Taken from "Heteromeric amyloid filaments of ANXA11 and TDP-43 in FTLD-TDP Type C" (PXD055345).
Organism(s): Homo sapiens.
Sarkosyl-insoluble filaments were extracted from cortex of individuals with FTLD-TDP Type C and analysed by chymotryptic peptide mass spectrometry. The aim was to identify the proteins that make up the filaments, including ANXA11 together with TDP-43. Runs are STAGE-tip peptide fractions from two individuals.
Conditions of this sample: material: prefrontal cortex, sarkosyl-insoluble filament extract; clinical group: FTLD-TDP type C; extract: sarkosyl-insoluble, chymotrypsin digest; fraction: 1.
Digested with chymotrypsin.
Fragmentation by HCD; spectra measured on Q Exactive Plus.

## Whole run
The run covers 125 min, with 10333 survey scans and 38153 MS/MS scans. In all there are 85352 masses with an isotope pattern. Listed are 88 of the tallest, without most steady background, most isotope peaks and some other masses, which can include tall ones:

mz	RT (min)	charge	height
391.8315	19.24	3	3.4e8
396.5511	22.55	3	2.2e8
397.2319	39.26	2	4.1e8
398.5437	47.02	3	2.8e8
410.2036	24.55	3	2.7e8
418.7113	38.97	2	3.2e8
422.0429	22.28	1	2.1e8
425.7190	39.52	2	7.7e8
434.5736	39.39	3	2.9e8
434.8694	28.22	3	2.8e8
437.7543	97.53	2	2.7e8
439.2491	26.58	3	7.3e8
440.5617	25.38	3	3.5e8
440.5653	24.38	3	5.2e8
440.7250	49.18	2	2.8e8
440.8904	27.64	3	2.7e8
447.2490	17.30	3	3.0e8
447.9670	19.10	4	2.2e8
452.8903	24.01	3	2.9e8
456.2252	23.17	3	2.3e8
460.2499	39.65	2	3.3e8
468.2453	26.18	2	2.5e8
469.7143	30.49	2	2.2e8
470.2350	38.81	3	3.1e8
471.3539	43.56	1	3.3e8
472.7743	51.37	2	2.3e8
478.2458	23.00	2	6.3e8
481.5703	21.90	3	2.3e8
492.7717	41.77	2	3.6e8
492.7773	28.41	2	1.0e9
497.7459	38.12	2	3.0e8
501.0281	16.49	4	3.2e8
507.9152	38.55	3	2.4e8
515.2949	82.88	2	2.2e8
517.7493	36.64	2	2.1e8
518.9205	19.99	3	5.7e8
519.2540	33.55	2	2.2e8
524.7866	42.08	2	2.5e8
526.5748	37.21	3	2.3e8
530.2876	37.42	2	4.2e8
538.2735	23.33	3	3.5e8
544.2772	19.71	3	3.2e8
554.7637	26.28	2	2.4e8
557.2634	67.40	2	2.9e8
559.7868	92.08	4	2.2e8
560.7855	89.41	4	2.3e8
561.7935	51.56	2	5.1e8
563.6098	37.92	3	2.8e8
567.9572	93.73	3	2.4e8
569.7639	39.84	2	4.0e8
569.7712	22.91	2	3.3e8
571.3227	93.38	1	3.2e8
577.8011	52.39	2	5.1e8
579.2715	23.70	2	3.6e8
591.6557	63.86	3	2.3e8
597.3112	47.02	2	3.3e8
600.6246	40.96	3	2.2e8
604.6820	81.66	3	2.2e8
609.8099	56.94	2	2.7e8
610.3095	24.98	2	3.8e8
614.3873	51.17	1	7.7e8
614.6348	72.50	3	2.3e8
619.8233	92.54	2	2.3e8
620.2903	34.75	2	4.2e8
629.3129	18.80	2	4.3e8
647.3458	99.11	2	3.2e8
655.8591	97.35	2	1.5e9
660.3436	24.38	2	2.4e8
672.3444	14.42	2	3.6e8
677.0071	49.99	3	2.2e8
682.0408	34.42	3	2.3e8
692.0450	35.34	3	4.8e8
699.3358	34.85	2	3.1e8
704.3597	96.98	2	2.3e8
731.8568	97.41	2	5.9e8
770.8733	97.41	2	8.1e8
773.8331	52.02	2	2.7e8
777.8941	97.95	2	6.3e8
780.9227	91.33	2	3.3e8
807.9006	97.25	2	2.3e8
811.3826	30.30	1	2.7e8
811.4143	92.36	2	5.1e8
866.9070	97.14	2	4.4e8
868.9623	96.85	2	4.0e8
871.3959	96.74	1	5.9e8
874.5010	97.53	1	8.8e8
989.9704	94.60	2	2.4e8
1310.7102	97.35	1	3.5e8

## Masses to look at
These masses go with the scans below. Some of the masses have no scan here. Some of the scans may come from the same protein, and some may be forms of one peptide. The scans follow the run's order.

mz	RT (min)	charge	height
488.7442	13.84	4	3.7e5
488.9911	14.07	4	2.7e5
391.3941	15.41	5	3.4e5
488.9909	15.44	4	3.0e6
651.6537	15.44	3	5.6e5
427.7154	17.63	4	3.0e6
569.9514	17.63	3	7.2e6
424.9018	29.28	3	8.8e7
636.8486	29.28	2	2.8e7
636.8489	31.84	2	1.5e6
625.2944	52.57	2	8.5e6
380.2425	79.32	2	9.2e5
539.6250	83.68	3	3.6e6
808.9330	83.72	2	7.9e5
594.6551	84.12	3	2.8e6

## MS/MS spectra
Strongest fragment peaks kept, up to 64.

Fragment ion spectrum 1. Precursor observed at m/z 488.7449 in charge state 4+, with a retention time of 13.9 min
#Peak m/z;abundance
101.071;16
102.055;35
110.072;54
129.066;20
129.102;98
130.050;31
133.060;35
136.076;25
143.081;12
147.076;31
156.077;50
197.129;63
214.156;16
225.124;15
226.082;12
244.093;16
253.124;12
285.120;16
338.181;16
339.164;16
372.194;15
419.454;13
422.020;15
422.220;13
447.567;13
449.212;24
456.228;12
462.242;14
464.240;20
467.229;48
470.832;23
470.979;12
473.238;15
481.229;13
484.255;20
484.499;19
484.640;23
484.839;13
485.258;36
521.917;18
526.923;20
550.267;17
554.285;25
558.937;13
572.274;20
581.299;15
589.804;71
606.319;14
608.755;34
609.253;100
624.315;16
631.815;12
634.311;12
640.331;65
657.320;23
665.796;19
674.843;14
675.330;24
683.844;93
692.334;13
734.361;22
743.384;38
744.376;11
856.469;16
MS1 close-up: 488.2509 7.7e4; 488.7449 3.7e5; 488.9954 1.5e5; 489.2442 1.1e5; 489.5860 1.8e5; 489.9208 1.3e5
Best match: QLNETSTANHIHSRKDT, probability 99%
Protein: Transmembrane protein 41A (TMEM41A, Q96HV5)
Peak annotations:
  101.071 a1
  102.055 y1-H2O
  110.072 imm(H)
  214.156 a2
  225.124 b2-NH3
  338.181 b3-H2O
  339.164 b3-NH3
  372.194 y6^2
  456.228 y12^3
  467.229 b4-H2O
  554.285 y9^2
  581.299 y10-NH3^2
  589.804 y10^2
  606.319 y5
  631.815 y11-NH3^2
  640.331 y11^2
  674.843 y12-H2O^2
  675.330 y12-NH3^2
  683.844 y12^2
  734.361 y13^2
  743.384 y6
  856.469 y7

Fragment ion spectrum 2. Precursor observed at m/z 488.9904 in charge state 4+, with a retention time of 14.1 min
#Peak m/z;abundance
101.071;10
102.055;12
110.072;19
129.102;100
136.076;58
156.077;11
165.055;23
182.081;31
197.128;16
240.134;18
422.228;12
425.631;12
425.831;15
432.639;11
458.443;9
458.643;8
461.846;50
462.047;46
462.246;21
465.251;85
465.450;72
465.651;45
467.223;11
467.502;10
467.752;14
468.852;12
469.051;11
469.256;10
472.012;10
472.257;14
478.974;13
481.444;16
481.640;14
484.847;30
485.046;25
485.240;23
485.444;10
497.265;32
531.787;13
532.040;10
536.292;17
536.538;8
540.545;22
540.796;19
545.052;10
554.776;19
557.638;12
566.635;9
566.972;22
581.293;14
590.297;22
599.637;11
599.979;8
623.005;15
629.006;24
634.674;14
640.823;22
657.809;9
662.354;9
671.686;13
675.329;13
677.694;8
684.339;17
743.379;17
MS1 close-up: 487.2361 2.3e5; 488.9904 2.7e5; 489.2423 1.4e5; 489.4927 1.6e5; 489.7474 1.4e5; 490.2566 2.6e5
Against scan 1, this peptide measures about 0.98 Da heavier. Recurring here: scan 1's y6. Moved by the same mass, divided by the ion's charge: that scan's y9^2 to 554.776, y10^2 to 590.297, y11^2 to 640.823, y12^2 to 684.339.
Best match: QLNETSTAN(deam)HIHSRKDT, probability 90%
Protein: Transmembrane protein 41A (TMEM41A, Q96HV5)
Peak annotations:
  101.071 a1
  102.055 y1-H2O
  110.072 imm(H)
  467.223 b4-H2O
  485.240 b4
  497.265 y8^2
  554.776 y9^2
  581.293 y10-H2O^2
  590.297 y10^2
  640.823 y11^2
  675.329 y12-H2O^2
  684.339 y12^2
  743.379 y6

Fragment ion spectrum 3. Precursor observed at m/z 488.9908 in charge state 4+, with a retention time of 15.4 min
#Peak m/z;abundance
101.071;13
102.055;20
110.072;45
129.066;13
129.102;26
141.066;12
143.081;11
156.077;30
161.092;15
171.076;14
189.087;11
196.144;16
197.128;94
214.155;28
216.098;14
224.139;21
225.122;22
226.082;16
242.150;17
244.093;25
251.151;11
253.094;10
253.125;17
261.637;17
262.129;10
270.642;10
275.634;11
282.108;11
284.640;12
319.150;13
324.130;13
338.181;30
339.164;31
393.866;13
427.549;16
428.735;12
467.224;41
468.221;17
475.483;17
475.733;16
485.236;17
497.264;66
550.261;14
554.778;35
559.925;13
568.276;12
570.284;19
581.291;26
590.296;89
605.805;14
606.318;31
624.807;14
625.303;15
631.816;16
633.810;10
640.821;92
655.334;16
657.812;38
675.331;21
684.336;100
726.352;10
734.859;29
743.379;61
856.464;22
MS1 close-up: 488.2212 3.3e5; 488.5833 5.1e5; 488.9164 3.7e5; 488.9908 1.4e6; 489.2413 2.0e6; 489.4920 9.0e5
Same precursor as scan 2. Shared peaks include that scan's b4, y6, y8^2, y9^2, y10^2, y11^2 and y12^2.
Best match: QLNETSTAN(deam)HIHSRKDT, probability 99%
Protein: Transmembrane protein 41A (TMEM41A, Q96HV5)
Peak annotations:
  101.071 a1
  102.055 y1-H2O
  110.072 imm(H)
  161.092 internal TS-CO
  171.076 internal TS-H2O
  189.087 internal TS
  214.155 a2
  216.098 internal NE-CO
  224.139 b2-H2O
  225.122 b2-NH3
  226.082 internal NE-H2O
  242.150 b2
  244.093 internal NE
  251.151 internal HI
  253.094 internal N(deam)H
  324.130 internal AN(deam)H
  338.181 b3-H2O
  339.164 b3-NH3
  393.866 y10^3
  427.549 y11^3
  428.735 y7^2
  467.224 b4-H2O
  485.236 b4
  497.264 y8^2
  554.778 y9^2
  568.276 b5-H2O
  581.291 y10-H2O^2
  590.296 y10^2
  606.318 y5
  631.816 y11-H2O^2
  640.821 y11^2
  675.331 y12-H2O^2
  684.336 y12^2
  726.352 y6-NH3
  734.859 y13^2
  743.379 y6
  856.464 y7

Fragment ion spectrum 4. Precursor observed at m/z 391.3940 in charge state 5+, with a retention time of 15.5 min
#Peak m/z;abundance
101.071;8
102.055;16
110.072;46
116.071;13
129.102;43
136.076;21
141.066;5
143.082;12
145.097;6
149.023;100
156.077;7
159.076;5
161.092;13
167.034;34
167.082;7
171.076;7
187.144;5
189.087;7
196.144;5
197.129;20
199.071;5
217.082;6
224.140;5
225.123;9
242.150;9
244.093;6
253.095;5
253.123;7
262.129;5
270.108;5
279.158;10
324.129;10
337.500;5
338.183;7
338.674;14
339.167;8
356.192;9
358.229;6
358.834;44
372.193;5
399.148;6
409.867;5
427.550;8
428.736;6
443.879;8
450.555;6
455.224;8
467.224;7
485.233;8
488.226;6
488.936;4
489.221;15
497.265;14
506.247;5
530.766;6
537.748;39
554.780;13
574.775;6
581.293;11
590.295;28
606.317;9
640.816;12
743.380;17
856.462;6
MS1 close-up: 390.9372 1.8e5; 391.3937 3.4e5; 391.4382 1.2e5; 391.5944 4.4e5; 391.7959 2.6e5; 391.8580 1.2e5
The same neutral mass as scan 3, in a different charge state and at about the same time. Recurring here: that scan's y6, y7, y7^2, y8^2, y9^2, y10^2, y11^2 and y11^3.
Best match: QLNETSTAN(deam)HIHSRKDT, probability 99%
Protein: Transmembrane protein 41A (TMEM41A, Q96HV5)
Peak annotations:
  101.071 a1
  102.055 y1-H2O
  110.072 imm(H)
  217.082 y2-H2O
  224.140 b2-H2O
  225.123 b2-NH3
  242.150 b2
  324.129 internal AN(deam)H
  338.183 b3-H2O
  339.167 b3-NH3
  356.192 b3
  372.193 y6^2
  427.550 y11^3
  428.736 y7^2
  467.224 b4-H2O
  485.233 b4
  497.265 y8^2
  554.780 y9^2
  581.293 y10-H2O^2
  590.295 y10^2
  606.317 y5
  640.816 y11^2
  743.380 y6
  856.462 y7

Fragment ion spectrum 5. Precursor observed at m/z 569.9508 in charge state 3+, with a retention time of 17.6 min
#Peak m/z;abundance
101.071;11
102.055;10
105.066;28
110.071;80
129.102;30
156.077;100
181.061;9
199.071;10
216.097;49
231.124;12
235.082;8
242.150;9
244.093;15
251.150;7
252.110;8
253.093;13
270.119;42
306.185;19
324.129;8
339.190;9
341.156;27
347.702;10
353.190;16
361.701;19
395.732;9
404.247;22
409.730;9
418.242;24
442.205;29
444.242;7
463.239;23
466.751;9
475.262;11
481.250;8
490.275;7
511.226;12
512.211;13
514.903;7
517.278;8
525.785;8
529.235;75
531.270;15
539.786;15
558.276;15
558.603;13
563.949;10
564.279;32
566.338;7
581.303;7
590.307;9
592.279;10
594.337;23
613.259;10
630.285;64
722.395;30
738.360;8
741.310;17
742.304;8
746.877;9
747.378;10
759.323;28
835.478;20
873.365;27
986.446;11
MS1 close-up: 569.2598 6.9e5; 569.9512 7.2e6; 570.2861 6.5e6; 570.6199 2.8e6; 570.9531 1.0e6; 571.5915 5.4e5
Best match: SQKHLQLNETSTANH, probability 99%
Protein: Transmembrane protein 41A (TMEM41A, Q96HV5)
Peak annotations:
  101.071 imm(Q)
  102.055 imm(E)
  110.071 imm(H)
  156.077 y1
  199.071 b2-NH3
  216.097 b2
  242.150 internal LQ
  244.093 internal NE
  251.150 internal HL
  252.110 y2-H2O
  253.093 y2-NH3
  270.119 y2
  324.129 y3-NH3
  341.156 y3
  353.190 b6-NH3^2
  361.701 b6^2
  409.730 b7-NH3^2
  418.242 b7^2
  442.205 y4
  463.239 b4-H2O
  466.751 b8-NH3^2
  475.262 b8^2
  481.250 b4
  511.226 y5-H2O
  512.211 y5-NH3
  529.235 y5
  531.270 b9-NH3^2
  539.786 b9^2
  563.949 precursor-H2O^3
  564.279 precursor-NH3^3
  566.338 a5
  581.303 b10-H2O^2
  590.307 b10^2
  594.337 b5
  613.259 y6-NH3
  630.285 y6
  722.395 b6
  738.360 y13-NH3^2
  741.310 y7-H2O
  742.304 y7-NH3
  746.877 y13^2
  747.378 y13^2 M+1
  759.323 y7
  835.478 b7
  873.365 y8
  986.446 y9

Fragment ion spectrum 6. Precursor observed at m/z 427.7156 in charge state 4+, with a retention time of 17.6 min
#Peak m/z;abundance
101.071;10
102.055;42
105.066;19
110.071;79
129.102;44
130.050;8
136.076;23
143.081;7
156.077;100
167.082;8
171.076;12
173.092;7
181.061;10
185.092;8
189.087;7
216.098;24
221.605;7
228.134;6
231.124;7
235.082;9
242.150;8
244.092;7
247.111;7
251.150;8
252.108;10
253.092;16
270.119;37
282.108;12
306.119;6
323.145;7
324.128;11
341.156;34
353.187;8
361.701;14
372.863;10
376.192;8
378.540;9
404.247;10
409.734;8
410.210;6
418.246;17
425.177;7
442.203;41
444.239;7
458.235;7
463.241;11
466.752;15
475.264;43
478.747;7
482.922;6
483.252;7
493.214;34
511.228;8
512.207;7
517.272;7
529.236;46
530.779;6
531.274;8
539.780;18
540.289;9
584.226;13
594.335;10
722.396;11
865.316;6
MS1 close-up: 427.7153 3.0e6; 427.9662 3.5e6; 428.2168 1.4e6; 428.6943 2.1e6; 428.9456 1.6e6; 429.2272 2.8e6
Same neutral mass as scan 5, at another charge and at about the same time. The peaks in common include that scan's b7^2, b8^2, b9^2, y1, y2, y3, y4 and y5.
Best match: SQKHLQLNETSTANH, probability 99%
Protein: Transmembrane protein 41A (TMEM41A, Q96HV5)
Peak annotations:
  101.071 imm(Q)
  102.055 imm(E)
  110.071 imm(H)
  156.077 y1
  171.076 internal TS-H2O
  173.092 internal TA
  189.087 internal TS
  216.098 b2
  221.605 y4^2
  228.134 internal LN
  242.150 internal LQ
  244.092 internal NE
  251.150 internal HL
  252.108 y2-H2O
  253.092 y2-NH3
  270.119 y2
  323.145 y3-H2O
  324.128 y3-NH3
  341.156 y3
  353.187 b6-NH3^2
  361.701 b6^2
  418.246 b7^2
  425.177 y4-NH3
  442.203 y4
  463.241 b4-H2O
  466.752 b8-NH3^2
  475.264 b8^2
  511.228 y5-H2O
  512.207 y5-NH3
  529.236 y5
  530.779 b9-H2O^2
  531.274 b9-NH3^2
  539.780 b9^2
  594.335 b5
  722.396 b6

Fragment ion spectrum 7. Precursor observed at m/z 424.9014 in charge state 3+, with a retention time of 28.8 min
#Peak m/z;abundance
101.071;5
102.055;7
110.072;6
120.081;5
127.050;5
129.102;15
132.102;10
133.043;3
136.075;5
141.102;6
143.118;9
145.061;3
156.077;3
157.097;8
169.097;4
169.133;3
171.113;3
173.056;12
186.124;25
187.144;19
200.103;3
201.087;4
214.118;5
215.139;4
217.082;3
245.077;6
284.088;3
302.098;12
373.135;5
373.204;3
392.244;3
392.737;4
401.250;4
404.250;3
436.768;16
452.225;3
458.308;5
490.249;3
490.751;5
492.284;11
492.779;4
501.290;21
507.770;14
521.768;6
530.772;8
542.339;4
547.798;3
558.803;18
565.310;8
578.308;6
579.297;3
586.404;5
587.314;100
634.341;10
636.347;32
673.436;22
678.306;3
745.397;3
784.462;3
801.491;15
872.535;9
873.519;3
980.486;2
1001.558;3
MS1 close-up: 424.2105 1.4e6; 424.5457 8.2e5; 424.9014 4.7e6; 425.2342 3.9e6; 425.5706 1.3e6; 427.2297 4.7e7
Best match: VGDEAQSKRGIL, probability 99%
Protein: Actin, cytoplasmic 1 (ACTB, P60709) (or a close relative)
Peak annotations:
  101.071 imm(Q)
  102.055 imm(E)
  129.102 a2
  132.102 y1
  143.118 internal GI-CO
  145.061 internal GD-CO
  157.097 b2
  171.113 internal GI
  173.056 internal GD
  200.103 internal AQ
  201.087 internal EA
  217.082 internal DE-CO
  245.077 internal DE
  284.088 internal GDE-H2O
  302.098 internal GDE
  373.135 internal GDEA
  392.244 y7-H2O^2
  392.737 y7-NH3^2
  401.250 y7^2
  436.768 y8^2
  458.308 y4
  492.284 y9-H2O^2
  492.779 y9-NH3^2
  501.290 y9^2
  558.803 y10^2
  578.308 y11-H2O^2
  586.404 y5
  587.314 y11^2
  673.436 y6
  784.462 y7-NH3
  801.491 y7
  872.535 y8

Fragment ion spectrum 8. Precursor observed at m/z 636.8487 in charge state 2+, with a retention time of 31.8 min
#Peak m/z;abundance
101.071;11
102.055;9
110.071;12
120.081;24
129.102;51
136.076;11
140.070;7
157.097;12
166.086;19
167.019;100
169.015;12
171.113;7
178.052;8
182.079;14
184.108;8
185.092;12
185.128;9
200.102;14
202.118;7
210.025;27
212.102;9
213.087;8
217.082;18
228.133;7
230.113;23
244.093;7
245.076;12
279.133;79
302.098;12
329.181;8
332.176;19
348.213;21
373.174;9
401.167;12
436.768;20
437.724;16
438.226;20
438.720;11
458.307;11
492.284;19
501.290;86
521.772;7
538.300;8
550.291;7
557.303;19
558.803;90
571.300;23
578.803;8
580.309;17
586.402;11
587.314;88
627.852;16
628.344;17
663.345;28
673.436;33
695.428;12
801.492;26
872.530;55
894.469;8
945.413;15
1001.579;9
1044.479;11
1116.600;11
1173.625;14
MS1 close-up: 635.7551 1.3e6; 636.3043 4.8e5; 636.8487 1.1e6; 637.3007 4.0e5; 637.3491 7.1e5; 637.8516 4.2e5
The same neutral mass as scan 7, in a different charge state, but 3 min later. Shared peaks include that scan's y5, y6, y7, y8, y8^2, y9^2, y10^2 and y11^2.
Best match: VGDEAQSKRGIL, probability 99%
Protein: Actin, cytoplasmic 1 (ACTB, P60709) (or a close relative)
Peak annotations:
  101.071 imm(Q)
  102.055 imm(E)
  129.102 a2
  157.097 b2
  171.113 internal GI
  200.102 internal AQ
  217.082 internal DE-CO
  245.076 internal DE
  302.098 internal GDE
  373.174 a4
  401.167 b4
  436.768 y8^2
  458.307 y4
  492.284 y9-H2O^2
  501.290 y9^2
  550.291 y10-NH3^2
  558.803 y10^2
  571.300 b11^2
  578.803 y11-NH3^2
  586.402 y5
  587.314 y11^2
  673.436 y6
  801.492 y7
  872.530 y8
  1001.579 y9
  1116.600 y10
  1173.625 y11

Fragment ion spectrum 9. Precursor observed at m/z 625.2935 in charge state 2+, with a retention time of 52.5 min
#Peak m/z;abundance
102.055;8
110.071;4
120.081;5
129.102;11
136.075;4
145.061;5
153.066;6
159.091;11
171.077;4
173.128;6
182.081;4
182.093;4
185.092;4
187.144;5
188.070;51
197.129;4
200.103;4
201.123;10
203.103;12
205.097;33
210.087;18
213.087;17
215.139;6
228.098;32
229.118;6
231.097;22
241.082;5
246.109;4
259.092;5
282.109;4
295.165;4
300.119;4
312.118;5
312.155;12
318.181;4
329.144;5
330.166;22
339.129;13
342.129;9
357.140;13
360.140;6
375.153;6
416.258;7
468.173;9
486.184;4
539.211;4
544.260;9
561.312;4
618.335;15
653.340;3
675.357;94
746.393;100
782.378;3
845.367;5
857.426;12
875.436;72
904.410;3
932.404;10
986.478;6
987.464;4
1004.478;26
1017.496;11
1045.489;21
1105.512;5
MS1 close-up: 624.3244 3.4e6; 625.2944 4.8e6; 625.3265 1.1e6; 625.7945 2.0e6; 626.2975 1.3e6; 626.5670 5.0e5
Best match: GSTEEAGGRSLW, probability 99%
Protein: Transmembrane protein 41A (TMEM41A, Q96HV5)
Peak annotations:
  102.055 imm(E)
  145.061 b2
  159.091 imm(W)
  173.128 internal SL-CO
  201.123 internal SL
  203.103 internal TE-CO
  205.097 y1
  213.087 internal TE-H2O
  228.098 b3-H2O
  231.097 internal TE
  241.082 internal EE-H2O
  246.109 b3
  259.092 internal EE
  318.181 y2
  342.129 internal TEE-H2O
  357.140 b4-H2O
  360.140 internal TEE
  375.153 b4
  486.184 b5-H2O
  544.260 y10-H2O^2
  561.312 y4
  618.335 y5
  675.357 y6
  746.393 y7
  845.367 b9
  857.426 y8-H2O
  875.436 y8
  904.410 a10
  932.404 b10
  1004.478 y9
  1017.496 a11
  1045.489 b11

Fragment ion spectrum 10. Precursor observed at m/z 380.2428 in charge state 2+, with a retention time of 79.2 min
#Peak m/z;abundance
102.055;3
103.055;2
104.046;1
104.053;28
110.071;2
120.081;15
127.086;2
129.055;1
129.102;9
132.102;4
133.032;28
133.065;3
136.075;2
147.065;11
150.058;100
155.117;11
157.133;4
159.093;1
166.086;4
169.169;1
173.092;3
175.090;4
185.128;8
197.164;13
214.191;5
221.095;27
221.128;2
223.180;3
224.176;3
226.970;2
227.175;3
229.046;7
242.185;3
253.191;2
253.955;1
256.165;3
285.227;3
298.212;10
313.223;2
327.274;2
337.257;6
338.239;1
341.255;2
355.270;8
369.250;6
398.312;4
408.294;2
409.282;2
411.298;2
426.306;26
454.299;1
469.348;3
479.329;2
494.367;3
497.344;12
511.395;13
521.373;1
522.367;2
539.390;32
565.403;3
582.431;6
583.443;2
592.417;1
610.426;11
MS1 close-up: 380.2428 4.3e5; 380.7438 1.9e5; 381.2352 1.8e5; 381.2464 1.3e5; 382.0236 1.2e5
Best match: KLLAALM, probability 40% / KLLAIAM, probability 40%
Peak annotations (best match):
  104.053 imm(M)
  150.058 y1
  157.133 internal LA-CO
  185.128 internal LA
  214.191 a2
  224.176 b2-H2O
  227.175 internal LL
  242.185 b2
  256.165 internal LAA
  298.212 internal LLA
  327.274 a3
  337.257 b3-H2O
  338.239 b3-NH3
  355.270 b3
  369.250 internal LLAA
  398.312 a4
  408.294 b4-H2O
  409.282 b4-NH3
  426.306 b4
  469.348 a5
  479.329 b5-H2O
  497.344 b5
  582.431 a6
  592.417 b6-H2O
  610.426 b6

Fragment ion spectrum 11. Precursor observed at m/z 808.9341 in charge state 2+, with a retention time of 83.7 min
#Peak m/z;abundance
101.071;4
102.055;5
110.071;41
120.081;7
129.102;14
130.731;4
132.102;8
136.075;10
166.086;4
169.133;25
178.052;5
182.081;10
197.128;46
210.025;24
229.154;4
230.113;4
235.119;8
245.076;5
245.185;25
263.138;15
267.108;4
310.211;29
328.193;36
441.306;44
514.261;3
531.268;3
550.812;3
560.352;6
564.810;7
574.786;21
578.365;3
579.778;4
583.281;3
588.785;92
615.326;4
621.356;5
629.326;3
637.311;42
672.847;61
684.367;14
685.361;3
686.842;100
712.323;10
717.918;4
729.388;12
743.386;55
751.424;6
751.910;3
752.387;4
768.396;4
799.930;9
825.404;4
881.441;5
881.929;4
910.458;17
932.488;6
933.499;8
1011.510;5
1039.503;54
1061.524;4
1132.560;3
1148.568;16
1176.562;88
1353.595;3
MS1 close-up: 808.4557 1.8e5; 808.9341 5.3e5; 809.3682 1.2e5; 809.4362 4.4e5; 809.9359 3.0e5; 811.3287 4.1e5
Best match: N(deam)ELRVAPEEHPVLL, probability 95%
Protein: Actin, cytoplasmic 1 (ACTB, P60709) (or a close relative)
Peak annotations:
  102.055 imm(E)
  110.071 imm(H)
  132.102 y1
  169.133 internal PV-CO
  197.128 internal PV
  235.119 internal HP
  245.076 b2
  245.185 y2
  267.108 internal EH
  310.211 internal PVL
  441.306 y4
  514.261 b4
  578.365 y5
  579.778 b10-H2O^2
  588.785 b10^2
  621.356 y11-H2O^2
  637.311 b11^2
  684.367 b6
  686.842 b12^2
  743.386 b13^2
  751.424 y13^2
  799.930 precursor-H2O^2
  910.458 b8
  933.499 y8
  1011.510 a9
  1039.503 b9
  1148.568 a10
  1176.562 b10

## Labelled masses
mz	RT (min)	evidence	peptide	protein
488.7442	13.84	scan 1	QLNETSTANHIHSRKDT	TMEM41A
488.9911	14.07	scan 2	QLNETSTAN(deam)HIHSRKDT	TMEM41A
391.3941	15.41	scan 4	QLNETSTAN(deam)HIHSRKDT	TMEM41A
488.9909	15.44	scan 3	QLNETSTAN(deam)HIHSRKDT	TMEM41A
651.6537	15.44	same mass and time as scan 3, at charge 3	QLNETSTAN(deam)HIHSRKDT	TMEM41A
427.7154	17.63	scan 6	SQKHLQLNETSTANH	TMEM41A
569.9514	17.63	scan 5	SQKHLQLNETSTANH	TMEM41A
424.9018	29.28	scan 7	VGDEAQSKRGIL	ACTB (or a close relative)
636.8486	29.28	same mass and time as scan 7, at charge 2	VGDEAQSKRGIL	ACTB (or a close relative)
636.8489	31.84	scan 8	VGDEAQSKRGIL	ACTB (or a close relative)
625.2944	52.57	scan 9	GSTEEAGGRSLW	TMEM41A
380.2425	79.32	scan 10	KLLAALM (only a guess)	-
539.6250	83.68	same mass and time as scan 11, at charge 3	N(deam)ELRVAPEEHPVLL	ACTB (or a close relative)
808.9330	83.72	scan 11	N(deam)ELRVAPEEHPVLL	ACTB (or a close relative)
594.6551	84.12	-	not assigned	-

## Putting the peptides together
- Scans 1, 2, 3, 4, 5, 6 and 9: 3 peptides of Transmembrane protein 41A (TMEM41A, Q96HV5). These scans cover residues 32-43 and 243-264 of its 264 residues.
- Scans 7, 8 and 11: 2 peptides of Actin, cytoplasmic 1 (ACTB, P60709). These scans cover residues 54-65 and 92-105 of its 375 residues. Each could also come from a close relative.